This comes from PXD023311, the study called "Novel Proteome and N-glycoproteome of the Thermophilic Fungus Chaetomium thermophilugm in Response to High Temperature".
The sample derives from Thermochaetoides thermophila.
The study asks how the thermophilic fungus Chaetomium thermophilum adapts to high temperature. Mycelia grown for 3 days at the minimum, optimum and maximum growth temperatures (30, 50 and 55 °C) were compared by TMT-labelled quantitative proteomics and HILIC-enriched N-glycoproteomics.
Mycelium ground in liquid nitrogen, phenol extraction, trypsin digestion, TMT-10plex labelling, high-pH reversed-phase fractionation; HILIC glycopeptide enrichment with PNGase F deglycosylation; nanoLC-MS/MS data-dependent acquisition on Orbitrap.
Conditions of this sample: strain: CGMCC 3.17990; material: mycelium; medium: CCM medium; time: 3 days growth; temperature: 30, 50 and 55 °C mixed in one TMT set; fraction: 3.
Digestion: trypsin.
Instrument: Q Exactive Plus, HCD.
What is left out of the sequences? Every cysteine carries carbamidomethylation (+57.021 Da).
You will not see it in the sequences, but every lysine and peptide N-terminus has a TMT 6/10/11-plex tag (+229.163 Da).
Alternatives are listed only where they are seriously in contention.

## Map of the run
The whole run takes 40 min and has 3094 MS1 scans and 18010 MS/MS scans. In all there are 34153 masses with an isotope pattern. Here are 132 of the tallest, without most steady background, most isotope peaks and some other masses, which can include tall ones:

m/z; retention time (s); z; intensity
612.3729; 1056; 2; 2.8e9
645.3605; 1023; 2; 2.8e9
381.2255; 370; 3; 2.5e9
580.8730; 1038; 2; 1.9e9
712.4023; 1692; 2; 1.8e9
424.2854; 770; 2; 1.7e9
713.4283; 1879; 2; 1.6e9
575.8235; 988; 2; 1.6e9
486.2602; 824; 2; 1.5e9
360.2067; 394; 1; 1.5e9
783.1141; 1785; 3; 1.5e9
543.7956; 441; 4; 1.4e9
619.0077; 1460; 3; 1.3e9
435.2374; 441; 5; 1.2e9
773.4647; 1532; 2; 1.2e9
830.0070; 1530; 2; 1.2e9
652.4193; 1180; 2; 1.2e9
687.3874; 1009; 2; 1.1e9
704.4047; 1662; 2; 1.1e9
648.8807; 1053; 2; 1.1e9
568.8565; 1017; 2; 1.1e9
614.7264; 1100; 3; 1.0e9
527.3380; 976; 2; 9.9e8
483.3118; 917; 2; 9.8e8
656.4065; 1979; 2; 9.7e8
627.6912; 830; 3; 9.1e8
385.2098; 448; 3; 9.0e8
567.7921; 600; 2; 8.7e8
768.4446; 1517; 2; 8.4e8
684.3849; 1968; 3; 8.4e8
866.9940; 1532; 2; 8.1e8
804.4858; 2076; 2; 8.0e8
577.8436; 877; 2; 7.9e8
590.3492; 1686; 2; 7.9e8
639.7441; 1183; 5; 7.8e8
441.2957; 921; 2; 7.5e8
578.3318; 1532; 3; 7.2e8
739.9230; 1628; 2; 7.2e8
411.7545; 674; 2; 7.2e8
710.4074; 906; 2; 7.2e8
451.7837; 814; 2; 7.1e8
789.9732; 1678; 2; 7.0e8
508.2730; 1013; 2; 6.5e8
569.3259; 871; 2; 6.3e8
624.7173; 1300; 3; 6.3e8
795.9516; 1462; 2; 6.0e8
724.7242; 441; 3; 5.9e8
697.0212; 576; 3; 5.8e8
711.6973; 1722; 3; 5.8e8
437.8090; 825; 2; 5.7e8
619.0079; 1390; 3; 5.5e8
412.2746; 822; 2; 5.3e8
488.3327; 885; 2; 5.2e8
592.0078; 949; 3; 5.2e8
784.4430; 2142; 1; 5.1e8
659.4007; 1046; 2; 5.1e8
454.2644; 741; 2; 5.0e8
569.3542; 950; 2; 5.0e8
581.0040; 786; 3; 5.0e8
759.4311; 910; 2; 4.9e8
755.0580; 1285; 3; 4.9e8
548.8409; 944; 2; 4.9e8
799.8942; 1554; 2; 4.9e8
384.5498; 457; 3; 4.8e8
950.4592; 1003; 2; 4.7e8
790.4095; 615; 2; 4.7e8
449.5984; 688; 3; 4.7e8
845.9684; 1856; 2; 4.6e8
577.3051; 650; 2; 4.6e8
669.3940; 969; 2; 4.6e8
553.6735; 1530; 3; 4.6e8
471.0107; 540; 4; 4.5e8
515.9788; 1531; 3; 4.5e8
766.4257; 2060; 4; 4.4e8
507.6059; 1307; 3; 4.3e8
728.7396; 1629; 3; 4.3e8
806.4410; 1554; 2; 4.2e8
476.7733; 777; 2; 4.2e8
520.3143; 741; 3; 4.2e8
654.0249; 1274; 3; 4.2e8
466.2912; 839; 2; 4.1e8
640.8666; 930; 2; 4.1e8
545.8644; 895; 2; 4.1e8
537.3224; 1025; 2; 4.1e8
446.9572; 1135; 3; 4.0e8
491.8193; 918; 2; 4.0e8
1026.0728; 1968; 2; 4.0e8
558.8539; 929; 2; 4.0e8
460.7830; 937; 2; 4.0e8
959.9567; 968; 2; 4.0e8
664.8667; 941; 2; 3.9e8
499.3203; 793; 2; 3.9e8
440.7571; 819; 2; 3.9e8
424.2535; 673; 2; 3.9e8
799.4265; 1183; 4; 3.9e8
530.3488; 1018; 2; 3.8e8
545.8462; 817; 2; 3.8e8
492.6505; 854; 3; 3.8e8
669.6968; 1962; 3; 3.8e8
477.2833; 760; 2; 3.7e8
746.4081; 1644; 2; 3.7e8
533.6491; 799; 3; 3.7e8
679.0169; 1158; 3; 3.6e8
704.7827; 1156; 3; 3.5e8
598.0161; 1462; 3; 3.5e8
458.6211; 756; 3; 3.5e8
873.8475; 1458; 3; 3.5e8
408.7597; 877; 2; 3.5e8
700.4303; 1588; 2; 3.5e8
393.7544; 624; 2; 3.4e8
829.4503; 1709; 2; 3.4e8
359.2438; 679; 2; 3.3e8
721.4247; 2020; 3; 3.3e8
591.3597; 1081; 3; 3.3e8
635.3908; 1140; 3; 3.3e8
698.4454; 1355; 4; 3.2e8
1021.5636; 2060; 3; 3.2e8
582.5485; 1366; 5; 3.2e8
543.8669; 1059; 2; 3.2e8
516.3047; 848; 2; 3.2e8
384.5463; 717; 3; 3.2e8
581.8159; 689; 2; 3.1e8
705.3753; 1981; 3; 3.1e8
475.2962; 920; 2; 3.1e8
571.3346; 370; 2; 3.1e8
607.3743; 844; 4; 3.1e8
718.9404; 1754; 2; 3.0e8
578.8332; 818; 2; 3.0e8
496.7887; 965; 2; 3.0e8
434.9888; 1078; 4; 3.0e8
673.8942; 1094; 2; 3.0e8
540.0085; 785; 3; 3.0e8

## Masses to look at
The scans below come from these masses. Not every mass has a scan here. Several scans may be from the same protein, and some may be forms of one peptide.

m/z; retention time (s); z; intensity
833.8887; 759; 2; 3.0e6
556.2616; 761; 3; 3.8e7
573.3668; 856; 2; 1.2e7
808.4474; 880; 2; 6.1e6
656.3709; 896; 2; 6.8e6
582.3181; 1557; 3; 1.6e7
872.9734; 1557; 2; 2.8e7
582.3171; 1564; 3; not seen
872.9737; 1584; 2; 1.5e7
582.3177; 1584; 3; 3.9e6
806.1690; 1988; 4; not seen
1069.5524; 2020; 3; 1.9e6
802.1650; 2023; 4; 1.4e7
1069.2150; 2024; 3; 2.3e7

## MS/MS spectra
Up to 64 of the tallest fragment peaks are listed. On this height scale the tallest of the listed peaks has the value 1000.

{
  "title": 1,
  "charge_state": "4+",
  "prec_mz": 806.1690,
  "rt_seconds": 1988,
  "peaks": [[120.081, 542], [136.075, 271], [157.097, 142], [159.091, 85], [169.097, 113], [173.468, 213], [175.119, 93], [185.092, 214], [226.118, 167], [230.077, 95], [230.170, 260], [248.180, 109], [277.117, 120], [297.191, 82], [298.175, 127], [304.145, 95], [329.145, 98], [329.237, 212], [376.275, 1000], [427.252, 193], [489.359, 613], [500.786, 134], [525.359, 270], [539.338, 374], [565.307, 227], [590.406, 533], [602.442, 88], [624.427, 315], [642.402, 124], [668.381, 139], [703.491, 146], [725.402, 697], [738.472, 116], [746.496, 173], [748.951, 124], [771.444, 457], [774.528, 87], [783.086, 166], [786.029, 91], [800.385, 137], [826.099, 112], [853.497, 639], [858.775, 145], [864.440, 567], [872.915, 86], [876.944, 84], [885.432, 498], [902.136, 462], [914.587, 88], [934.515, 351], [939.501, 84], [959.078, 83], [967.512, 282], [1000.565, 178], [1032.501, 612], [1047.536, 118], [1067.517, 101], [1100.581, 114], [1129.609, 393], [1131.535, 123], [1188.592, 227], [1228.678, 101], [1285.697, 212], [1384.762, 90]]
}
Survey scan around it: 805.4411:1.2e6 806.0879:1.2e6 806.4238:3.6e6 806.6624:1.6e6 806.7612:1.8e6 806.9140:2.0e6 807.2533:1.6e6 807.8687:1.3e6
Candidate: GLLEEYPSIFVVSVDNVSSQQM[Oxidation]HEIR
Est. probability: 0.60
Source protein: 60S acidic ribosomal protein P0 (CTHT_0067070, G0SGP3, Chaetomium thermophilum), if the peptide is right
What each peak is: 175.12 = y1; 872.92 = y15^2; 642.40 = b4; 771.44 = b5; 934.52 = b6; 1067.52 = y9-CH4SO; 1100.58 = b8-H2O; 120.08 = immonium F; 136.08 = immonium Y; 230.17 = tag ion
Looks chimeric with: VPVVNDFEVGVFCGEYK/3 at m/z 806.09, with 376.28 = y1; 525.36 = b3; 539.34 = y2; 624.43 = b4; 668.38 = y3; 725.40 = y4; 738.47 = b5; 853.50 = b6; 885.43 = y5; 1000.57 = b7; 1032.50 = y6; 1129.61 = b8; 1188.59 = y8; 1228.68 = b9; 1285.70 = b10; 1384.76 = b11

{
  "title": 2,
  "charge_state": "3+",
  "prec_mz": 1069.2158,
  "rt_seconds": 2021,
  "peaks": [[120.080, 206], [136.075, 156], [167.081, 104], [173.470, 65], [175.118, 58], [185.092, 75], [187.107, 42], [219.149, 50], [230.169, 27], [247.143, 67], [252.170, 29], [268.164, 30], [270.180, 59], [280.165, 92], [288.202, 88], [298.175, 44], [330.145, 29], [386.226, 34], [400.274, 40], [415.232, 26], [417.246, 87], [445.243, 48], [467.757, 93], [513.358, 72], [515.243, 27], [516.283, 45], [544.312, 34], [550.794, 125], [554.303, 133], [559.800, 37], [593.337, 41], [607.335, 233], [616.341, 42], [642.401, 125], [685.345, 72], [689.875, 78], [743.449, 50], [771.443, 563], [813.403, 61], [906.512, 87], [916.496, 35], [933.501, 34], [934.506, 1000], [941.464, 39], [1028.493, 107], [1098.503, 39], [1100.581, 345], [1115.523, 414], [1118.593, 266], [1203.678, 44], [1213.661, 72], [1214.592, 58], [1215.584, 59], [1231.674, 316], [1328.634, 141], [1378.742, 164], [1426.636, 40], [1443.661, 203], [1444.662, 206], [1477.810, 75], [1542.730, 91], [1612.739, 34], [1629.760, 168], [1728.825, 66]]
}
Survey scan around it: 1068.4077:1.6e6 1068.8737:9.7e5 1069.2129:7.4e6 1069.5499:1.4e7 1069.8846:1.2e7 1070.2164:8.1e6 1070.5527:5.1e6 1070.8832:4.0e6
Candidate: GLLEEYPSIFVVSVDNVSSQQMHEIR
Est. probability: 0.99
Source protein: 60S acidic ribosomal protein P0 (CTHT_0067070, G0SGP3, Chaetomium thermophilum)
What each peak is: 175.12 = y1; 288.20 = y2; 417.25 = y3; 554.30 = y4; 685.35 = y5; 813.40 = y6; 941.46 = y7; 1028.49 = y8; 1115.52 = y9; 1214.59 = y10; 1328.63 = y11; 1443.66 = y12; 1542.73 = y13; 1629.76 = y14; 1728.83 = y15; 400.27 = b2; 513.36 = b3; 642.40 = b4; 771.44 = b5; 934.51 = b6; 1118.59 = b8; 1231.67 = b9; 1378.74 = b10; 1477.81 = b11; 1098.50 = y9-NH3; 1426.64 = y12-NH3; 1612.74 = y14-NH3; 916.50 = b6-H2O; 1100.58 = b8-H2O; 1213.66 = b9-H2O; 743.45 = a5; 906.51 = a6; 1203.68 = a9; 167.08 = internal-PS-H2O; 185.09 = internal-PS; 187.11 = internal-VS; 219.15 = internal-FV-CO; 247.14 = internal-FV; 280.17 = internal-PSI-H2O; 298.18 = internal-PSI; 445.24 = internal-PSIF; 544.31 = internal-PSIFV; 120.08 = immonium F; 136.08 = immonium Y; 230.17 = tag ion; 1444.66 = y12 13C

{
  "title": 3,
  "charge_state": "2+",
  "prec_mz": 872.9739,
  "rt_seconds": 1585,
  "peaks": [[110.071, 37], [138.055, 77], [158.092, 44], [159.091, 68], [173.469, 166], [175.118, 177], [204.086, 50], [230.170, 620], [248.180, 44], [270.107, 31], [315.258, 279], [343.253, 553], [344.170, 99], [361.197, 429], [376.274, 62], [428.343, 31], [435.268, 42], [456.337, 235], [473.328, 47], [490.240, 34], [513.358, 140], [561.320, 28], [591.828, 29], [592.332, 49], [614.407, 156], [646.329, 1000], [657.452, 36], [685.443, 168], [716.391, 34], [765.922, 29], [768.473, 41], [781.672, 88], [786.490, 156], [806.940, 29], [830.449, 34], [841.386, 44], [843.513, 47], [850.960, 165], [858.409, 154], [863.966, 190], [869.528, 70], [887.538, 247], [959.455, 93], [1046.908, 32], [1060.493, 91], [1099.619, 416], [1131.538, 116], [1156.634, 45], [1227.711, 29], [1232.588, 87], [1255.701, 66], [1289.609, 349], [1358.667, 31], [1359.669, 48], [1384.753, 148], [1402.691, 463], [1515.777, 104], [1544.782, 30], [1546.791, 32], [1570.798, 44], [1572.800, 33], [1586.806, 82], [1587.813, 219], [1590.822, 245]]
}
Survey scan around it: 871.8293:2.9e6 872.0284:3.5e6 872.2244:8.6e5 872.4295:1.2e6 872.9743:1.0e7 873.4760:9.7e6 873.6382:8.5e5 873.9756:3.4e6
Candidate: ILGTATTPN[Deamidated]GVEWR
Est. probability: 0.99
Source protein: Trehalose-6-phosphate synthase (CTHT_0019220, G0S308, Chaetomium thermophilum)
What each peak is: 175.12 = y1; 361.20 = y2; 490.24 = y3; 646.33 = y5; 858.41 = y7; 959.46 = y8; 1131.54 = y10; 1232.59 = y11; 1289.61 = y12; 1402.69 = y13; 343.25 = b1; 456.34 = b2; 513.36 = b3; 614.41 = b4; 685.44 = b5; 786.49 = b6; 887.54 = b7; 1099.62 = b9; 1156.63 = b10; 1255.70 = b11; 1384.75 = b12; 158.09 = y1-NH3; 344.17 = y2-NH3; 841.39 = y7-NH3; 768.47 = b6-H2O; 869.53 = b7-H2O; 315.26 = a1; 428.34 = a2; 657.45 = a5; 1227.71 = a11; 863.97 = p-H2O^2; 270.11 = internal-PN[Deamidated]G; 159.09 = immonium W; 230.17 = tag ion

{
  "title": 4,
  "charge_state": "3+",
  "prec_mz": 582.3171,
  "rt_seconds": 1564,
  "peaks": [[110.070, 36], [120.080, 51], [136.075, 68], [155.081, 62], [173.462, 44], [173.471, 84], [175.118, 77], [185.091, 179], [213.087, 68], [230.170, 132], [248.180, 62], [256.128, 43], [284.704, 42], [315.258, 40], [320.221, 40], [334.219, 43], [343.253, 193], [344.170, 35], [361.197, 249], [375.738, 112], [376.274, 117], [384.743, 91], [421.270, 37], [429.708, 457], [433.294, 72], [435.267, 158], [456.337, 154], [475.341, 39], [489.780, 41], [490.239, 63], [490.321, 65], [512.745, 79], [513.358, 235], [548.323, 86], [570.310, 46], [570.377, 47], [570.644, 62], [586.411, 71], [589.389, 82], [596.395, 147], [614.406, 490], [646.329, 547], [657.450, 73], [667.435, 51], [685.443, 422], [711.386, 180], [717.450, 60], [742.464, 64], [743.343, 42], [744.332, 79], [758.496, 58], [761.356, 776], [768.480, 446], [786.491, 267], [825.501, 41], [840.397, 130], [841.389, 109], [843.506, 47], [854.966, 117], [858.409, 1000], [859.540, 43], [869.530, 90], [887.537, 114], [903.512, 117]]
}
Same neutral mass as scan 3, at another charge and at about the same time. Recurring here: scan 3's b5, b6, b7, y1, y2, y3, y5 and y7.
Candidate: ILGTATTPN[Deamidated]GVEWR
Est. probability: 0.99
Source protein: Trehalose-6-phosphate synthase (CTHT_0019220, G0S308, Chaetomium thermophilum)
What each peak is: 175.12 = y1; 361.20 = y2; 490.24 = y3; 646.33 = y5; 761.36 = y6; 858.41 = y7; 429.71 = y7^2; 343.25 = b1; 456.34 = b2; 513.36 = b3; 614.41 = b4; 685.44 = b5; 786.49 = b6; 887.54 = b7; 344.17 = y2-NH3; 743.34 = y6-H2O; 744.33 = y6-NH3; 840.40 = y7-H2O; 841.39 = y7-NH3; 596.40 = b4-H2O; 667.44 = b5-H2O; 768.48 = b6-H2O; 869.53 = b7-H2O; 315.26 = a1; 586.41 = a4; 657.45 = a5; 758.50 = a6; 859.54 = a7; 185.09 = internal-PN[Deamidated]-CO; 213.09 = internal-PN[Deamidated]; 230.17 = tag ion

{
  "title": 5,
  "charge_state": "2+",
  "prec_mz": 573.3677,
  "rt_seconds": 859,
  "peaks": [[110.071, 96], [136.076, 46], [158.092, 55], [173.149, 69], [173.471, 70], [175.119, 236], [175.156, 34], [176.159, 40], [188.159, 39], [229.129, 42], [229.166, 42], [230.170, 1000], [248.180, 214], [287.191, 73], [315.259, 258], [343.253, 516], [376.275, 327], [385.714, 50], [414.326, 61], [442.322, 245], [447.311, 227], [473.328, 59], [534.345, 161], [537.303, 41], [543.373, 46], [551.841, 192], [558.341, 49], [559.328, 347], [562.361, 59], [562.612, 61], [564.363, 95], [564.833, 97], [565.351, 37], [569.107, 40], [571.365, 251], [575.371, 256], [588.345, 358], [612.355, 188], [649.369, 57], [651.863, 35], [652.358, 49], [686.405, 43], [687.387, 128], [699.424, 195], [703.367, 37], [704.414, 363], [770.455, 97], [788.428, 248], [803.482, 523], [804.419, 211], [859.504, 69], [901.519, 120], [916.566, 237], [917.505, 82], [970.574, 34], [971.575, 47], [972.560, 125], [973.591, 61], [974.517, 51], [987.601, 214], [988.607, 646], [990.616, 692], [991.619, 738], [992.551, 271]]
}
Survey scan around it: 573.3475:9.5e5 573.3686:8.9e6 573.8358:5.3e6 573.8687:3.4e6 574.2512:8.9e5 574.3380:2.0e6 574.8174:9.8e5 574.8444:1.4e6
Candidate: LVEAGAK
Est. probability: 0.98
Source protein: 60S acidic ribosomal protein P0 (CTHT_0067070, G0SGP3, Chaetomium thermophilum)
What each peak is: 376.28 = y1; 447.31 = y2; 575.37 = y4; 704.41 = y5; 803.48 = y6; 343.25 = b1; 442.32 = b2; 571.37 = b3; 699.42 = b5; 770.46 = b6; 558.34 = y4-NH3; 686.41 = y5-H2O; 687.39 = y5-NH3; 315.26 = a1; 414.33 = a2; 543.37 = a3; 564.36 = p-H2O^2; 230.17 = tag ion

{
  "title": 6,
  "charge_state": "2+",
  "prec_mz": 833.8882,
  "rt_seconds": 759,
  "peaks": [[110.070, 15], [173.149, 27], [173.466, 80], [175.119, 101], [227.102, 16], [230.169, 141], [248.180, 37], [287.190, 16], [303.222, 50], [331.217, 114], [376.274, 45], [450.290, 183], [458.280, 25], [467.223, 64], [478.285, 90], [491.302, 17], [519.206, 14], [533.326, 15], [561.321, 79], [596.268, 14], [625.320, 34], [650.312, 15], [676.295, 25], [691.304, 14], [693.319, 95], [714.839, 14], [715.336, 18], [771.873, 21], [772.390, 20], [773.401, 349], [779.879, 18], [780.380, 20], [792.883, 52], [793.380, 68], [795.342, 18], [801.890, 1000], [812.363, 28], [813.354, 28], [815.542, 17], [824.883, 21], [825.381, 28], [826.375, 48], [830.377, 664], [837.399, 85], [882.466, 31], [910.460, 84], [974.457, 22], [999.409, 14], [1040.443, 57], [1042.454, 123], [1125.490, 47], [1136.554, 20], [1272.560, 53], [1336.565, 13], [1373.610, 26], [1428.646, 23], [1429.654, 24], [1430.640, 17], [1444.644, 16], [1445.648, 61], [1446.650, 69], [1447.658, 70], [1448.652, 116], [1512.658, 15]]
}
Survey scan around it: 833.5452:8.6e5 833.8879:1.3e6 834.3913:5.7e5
Candidate: TFM[Oxidation]PDHPEYER
Est. probability: 0.99
Source protein: 60S acidic ribosomal protein P0 (CTHT_0067070, G0SGP3, Chaetomium thermophilum)
What each peak is: 175.12 = y1; 467.22 = y3; 596.27 = y4; 693.32 = y5; 830.38 = y6; 1042.45 = y8; 1336.57 = y10; 331.22 = b1; 478.29 = b2; 625.32 = b3; 837.40 = b5; 974.46 = b6; 676.30 = y5-NH3; 812.36 = y6-H2O; 813.35 = y6-NH3; 1125.49 = y9-CH4SO; 1272.56 = y10-CH4SO; 561.32 = b3-CH4SO; 773.40 = b5-CH4SO; 910.46 = b6-CH4SO; 1136.55 = b8-CH4SO; 303.22 = a1; 450.29 = a2; 801.89 = p-CH4SO^2; 824.88 = p-H2O^2; 825.38 = p-NH3^2; 519.21 = internal-PEYE; 110.07 = immonium H; 230.17 = tag ion

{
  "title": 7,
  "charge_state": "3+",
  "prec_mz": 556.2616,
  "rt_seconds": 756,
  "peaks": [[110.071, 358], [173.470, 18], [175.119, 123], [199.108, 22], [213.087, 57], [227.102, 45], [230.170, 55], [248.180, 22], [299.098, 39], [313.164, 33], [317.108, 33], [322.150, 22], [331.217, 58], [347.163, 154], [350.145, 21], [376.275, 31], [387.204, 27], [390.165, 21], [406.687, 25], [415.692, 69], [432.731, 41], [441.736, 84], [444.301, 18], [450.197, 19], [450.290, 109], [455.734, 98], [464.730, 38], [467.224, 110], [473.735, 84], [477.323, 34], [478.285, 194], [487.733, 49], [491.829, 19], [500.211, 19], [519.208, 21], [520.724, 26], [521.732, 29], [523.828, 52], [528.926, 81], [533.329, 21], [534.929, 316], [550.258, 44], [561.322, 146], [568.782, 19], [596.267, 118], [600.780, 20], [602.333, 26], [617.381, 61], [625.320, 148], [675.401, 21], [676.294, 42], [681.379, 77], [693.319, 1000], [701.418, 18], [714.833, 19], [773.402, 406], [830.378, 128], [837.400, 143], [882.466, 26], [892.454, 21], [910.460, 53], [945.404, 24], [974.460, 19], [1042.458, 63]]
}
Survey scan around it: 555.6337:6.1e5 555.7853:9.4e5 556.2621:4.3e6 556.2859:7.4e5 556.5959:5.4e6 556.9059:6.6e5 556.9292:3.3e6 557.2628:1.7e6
Same neutral mass as scan 6, at another charge and at about the same time. Recurring here: that scan's b5, b6, y1, y3, y4, y5, y6 and y8.
Candidate: TFM[Oxidation]PDHPEYER
Est. probability: 0.99
Source protein: 60S acidic ribosomal protein P0 (CTHT_0067070, G0SGP3, Chaetomium thermophilum)
What each peak is: 175.12 = y1; 467.22 = y3; 596.27 = y4; 693.32 = y5; 347.16 = y5^2; 830.38 = y6; 415.69 = y6^2; 945.40 = y7; 1042.46 = y8; 521.73 = y8^2; 331.22 = b1; 478.29 = b2; 625.32 = b3; 837.40 = b5; 974.46 = b6; 487.73 = b6^2; 600.78 = b8^2; 450.20 = y3-NH3; 676.29 = y5-NH3; 406.69 = y6-H2O^2; 561.32 = b3-CH4SO; 773.40 = b5-CH4SO; 910.46 = b6-CH4SO; 450.29 = a2; 534.93 = p-CH4SO^3; 550.26 = p-H2O^3; 199.11 = internal-PE-CO; 213.09 = internal-PD; 227.10 = internal-PE; 350.15 = internal-PDH; 390.17 = internal-PEY; 519.21 = internal-PEYE; 110.07 = immonium H; 230.17 = tag ion

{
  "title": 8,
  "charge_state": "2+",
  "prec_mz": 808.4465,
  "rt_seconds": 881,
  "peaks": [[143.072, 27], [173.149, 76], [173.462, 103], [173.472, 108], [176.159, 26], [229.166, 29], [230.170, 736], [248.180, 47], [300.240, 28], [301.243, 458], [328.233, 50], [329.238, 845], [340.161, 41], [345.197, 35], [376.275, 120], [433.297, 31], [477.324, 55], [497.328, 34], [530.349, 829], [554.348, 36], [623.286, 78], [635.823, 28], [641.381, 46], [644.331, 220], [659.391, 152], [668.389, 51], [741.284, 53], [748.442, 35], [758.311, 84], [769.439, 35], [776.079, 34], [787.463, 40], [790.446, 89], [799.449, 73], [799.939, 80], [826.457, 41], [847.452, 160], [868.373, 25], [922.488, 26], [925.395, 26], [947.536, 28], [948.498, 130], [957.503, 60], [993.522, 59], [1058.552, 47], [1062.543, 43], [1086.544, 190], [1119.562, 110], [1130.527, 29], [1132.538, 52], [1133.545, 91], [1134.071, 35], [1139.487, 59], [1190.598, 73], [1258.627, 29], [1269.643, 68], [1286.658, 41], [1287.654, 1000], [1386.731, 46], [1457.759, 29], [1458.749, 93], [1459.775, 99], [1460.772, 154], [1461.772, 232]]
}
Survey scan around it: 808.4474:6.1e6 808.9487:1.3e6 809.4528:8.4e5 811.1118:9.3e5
Candidate: VPAGNTGMEPGK
Est. probability: 0.99
Source protein: 60S acidic ribosomal protein P0 (CTHT_0067070, G0SGP3, Chaetomium thermophilum)
What each peak is: 376.28 = y1; 433.30 = y2; 530.35 = y3; 659.39 = y4; 847.45 = y6; 948.50 = y7; 1062.54 = y8; 1119.56 = y9; 1190.60 = y10; 1287.65 = y11; 644.33 = y11^2; 329.24 = b1; 497.33 = b3; 554.35 = b4; 668.39 = b5; 769.44 = b6; 826.46 = b7; 957.50 = b8; 1086.54 = b9; 641.38 = y4-H2O; 1269.64 = y11-H2O; 635.82 = y11-NH3^2; 301.24 = a1; 1058.55 = a9; 799.94 = p-NH3^2; 340.16 = internal-PAGN; 230.17 = tag ion

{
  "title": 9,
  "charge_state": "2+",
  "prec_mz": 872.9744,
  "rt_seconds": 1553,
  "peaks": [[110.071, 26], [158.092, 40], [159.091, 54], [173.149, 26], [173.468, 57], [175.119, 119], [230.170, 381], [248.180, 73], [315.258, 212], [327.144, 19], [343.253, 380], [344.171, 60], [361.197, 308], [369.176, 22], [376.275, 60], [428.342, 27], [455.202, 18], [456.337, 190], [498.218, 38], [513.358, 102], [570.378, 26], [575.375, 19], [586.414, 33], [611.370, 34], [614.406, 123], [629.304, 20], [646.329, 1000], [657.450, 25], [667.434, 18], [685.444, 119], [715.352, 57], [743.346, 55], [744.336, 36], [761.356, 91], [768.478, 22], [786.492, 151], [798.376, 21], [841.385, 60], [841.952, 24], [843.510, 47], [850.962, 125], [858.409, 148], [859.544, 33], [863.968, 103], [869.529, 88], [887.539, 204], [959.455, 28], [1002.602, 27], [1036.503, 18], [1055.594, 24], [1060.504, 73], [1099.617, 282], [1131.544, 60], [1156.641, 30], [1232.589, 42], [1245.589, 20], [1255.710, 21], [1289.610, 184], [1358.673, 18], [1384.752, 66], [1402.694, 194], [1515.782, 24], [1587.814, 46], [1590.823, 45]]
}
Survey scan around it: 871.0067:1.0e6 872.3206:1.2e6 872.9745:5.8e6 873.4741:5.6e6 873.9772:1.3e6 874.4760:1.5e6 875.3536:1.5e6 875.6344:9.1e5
Same precursor as scan 3. The peaks in common include scan 3's y2, y5, y7, y8, y10, y11, y12 and y13.
Candidate: ILGTATTPN[Deamidated]GVEWR
Est. probability: 0.99
Source protein: Trehalose-6-phosphate synthase (CTHT_0019220, G0S308, Chaetomium thermophilum)
What each peak is: 175.12 = y1; 361.20 = y2; 646.33 = y5; 761.36 = y6; 858.41 = y7; 959.46 = y8; 1060.50 = y9; 1131.54 = y10; 1232.59 = y11; 1289.61 = y12; 1402.69 = y13; 343.25 = b1; 456.34 = b2; 513.36 = b3; 614.41 = b4; 685.44 = b5; 786.49 = b6; 887.54 = b7; 1099.62 = b9; 1156.64 = b10; 1255.71 = b11; 1384.75 = b12; 158.09 = y1-NH3; 344.17 = y2-NH3; 629.30 = y5-NH3; 743.35 = y6-H2O; 744.34 = y6-NH3; 841.39 = y7-NH3; 667.43 = b5-H2O; 768.48 = b6-H2O; 869.53 = b7-H2O; 315.26 = a1; 428.34 = a2; 586.41 = a4; 657.45 = a5; 859.54 = a7; 863.97 = p-H2O^2; 369.18 = internal-PN[Deamidated]GV; 498.22 = internal-PN[Deamidated]GVE; 159.09 = immonium W; 230.17 = tag ion

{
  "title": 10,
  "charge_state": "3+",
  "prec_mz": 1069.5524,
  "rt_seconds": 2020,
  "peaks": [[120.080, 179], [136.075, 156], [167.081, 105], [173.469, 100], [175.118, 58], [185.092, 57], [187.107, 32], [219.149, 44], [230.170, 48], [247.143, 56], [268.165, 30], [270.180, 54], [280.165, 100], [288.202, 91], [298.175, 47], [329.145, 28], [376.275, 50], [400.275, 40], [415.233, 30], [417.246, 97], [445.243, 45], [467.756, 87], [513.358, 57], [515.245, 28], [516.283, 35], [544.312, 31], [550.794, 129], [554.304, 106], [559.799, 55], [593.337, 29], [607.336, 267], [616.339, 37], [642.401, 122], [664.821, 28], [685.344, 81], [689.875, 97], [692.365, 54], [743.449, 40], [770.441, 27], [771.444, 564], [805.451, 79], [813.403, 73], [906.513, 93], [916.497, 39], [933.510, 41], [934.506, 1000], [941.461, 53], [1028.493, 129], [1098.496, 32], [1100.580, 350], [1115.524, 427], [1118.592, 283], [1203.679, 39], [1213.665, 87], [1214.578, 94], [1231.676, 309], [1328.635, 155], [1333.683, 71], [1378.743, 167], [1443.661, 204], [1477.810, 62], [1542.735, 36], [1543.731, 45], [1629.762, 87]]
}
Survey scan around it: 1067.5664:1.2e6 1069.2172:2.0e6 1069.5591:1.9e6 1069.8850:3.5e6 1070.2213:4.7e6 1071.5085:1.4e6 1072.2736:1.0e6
Candidate: GLLEEYPSIFVVSVDNVSSQQMHEIR selected as M+1
Est. probability: 0.99
Source protein: 60S acidic ribosomal protein P0 (CTHT_0067070, G0SGP3, Chaetomium thermophilum)
What each peak is: 175.12 = y1; 288.20 = y2; 417.25 = y3; 554.30 = y4; 685.34 = y5; 813.40 = y6; 941.46 = y7; 1028.49 = y8; 1115.52 = y9; 1328.64 = y11; 664.82 = y11^2; 1443.66 = y12; 1542.74 = y13; 1629.76 = y14; 400.28 = b2; 513.36 = b3; 642.40 = b4; 771.44 = b5; 934.51 = b6; 1118.59 = b8; 1231.68 = b9; 1378.74 = b10; 1477.81 = b11; 1098.50 = y9-NH3; 916.50 = b6-H2O; 1100.58 = b8-H2O; 1213.67 = b9-H2O; 743.45 = a5; 906.51 = a6; 1203.68 = a9; 167.08 = internal-PS-H2O; 185.09 = internal-PS; 187.11 = internal-VS; 219.15 = internal-FV-CO; 247.14 = internal-FV; 280.17 = internal-PSI-H2O; 298.18 = internal-PSI; 329.15 = internal-VDN; 445.24 = internal-PSIF; 544.31 = internal-PSIFV; 120.08 = immonium F; 136.08 = immonium Y; 230.17 = tag ion; 1543.73 = y13 13C

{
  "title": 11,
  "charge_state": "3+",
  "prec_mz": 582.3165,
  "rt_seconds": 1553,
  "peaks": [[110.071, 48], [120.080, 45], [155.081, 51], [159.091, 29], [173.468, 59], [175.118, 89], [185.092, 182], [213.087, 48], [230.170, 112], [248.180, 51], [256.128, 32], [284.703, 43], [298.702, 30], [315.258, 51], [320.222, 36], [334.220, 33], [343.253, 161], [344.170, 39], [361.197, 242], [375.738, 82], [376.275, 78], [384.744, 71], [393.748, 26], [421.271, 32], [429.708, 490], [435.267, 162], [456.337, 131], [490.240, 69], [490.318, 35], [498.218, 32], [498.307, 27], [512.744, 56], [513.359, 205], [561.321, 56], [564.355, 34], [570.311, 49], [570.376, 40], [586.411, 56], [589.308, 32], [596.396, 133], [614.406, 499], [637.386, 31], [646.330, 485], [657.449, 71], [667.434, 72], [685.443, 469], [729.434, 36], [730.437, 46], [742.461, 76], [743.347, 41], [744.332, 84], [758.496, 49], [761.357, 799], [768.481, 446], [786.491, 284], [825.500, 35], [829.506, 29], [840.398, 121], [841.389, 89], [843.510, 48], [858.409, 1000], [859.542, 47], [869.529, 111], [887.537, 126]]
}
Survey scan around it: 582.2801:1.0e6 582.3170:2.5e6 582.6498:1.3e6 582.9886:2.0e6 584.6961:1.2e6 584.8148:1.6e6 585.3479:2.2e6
The same precursor as scan 4 and at about the same time. Recurring here: scan 4's b7, y1, y2, y3, y5, y6, y7 and y7^2.
Candidate: ILGTATTPN[Deamidated]GVEWR
Est. probability: 0.99
Source protein: Trehalose-6-phosphate synthase (CTHT_0019220, G0S308, Chaetomium thermophilum)
What each peak is: 175.12 = y1; 361.20 = y2; 490.24 = y3; 589.31 = y4; 646.33 = y5; 761.36 = y6; 858.41 = y7; 429.71 = y7^2; 343.25 = b1; 456.34 = b2; 513.36 = b3; 614.41 = b4; 685.44 = b5; 786.49 = b6; 887.54 = b7; 344.17 = y2-NH3; 743.35 = y6-H2O; 744.33 = y6-NH3; 840.40 = y7-H2O; 841.39 = y7-NH3; 596.40 = b4-H2O; 667.43 = b5-H2O; 768.48 = b6-H2O; 869.53 = b7-H2O; 315.26 = a1; 586.41 = a4; 657.45 = a5; 758.50 = a6; 859.54 = a7; 185.09 = internal-PN[Deamidated]-CO; 213.09 = internal-PN[Deamidated]; 498.22 = internal-PN[Deamidated]GVE; 159.09 = immonium W; 230.17 = tag ion

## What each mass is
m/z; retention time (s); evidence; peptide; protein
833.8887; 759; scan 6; TFM[Oxidation]PDHPEYER; 60S acidic ribosomal protein P0 (G0SGP3)
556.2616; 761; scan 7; TFM[Oxidation]PDHPEYER; 60S acidic ribosomal protein P0 (G0SGP3)
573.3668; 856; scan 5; LVEAGAK; 60S acidic ribosomal protein P0 (G0SGP3)
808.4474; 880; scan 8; VPAGNTGMEPGK; 60S acidic ribosomal protein P0 (G0SGP3)
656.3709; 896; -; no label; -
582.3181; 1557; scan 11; ILGTATTPN[Deamidated]GVEWR; Trehalose-6-phosphate synthase (G0S308)
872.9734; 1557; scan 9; ILGTATTPN[Deamidated]GVEWR; Trehalose-6-phosphate synthase (G0S308)
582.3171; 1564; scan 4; ILGTATTPN[Deamidated]GVEWR; Trehalose-6-phosphate synthase (G0S308)
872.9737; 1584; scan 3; ILGTATTPN[Deamidated]GVEWR; Trehalose-6-phosphate synthase (G0S308)
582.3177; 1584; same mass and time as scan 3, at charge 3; ILGTATTPN[Deamidated]GVEWR; Trehalose-6-phosphate synthase (G0S308)
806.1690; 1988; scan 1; GLLEEYPSIFVVSVDNVSSQQM[Oxidation]HEIR (uncertain); 60S acidic ribosomal protein P0 (G0SGP3), if the peptide is right
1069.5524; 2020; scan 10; GLLEEYPSIFVVSVDNVSSQQMHEIR selected as M+1; 60S acidic ribosomal protein P0 (G0SGP3)
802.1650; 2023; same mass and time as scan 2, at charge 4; GLLEEYPSIFVVSVDNVSSQQMHEIR; 60S acidic ribosomal protein P0 (G0SGP3)
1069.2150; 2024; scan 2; GLLEEYPSIFVVSVDNVSSQQMHEIR; 60S acidic ribosomal protein P0 (G0SGP3)

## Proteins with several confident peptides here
- Scans 2, 5, 6, 7, 8 and 10: 4 peptides of 60S acidic ribosomal protein P0 (CTHT_0067070, G0SGP3, Chaetomium thermophilum). These scans cover residues 17-42, 65-75, 121-132 and 158-164 of its 312 residues. Scan 1 may belong here too.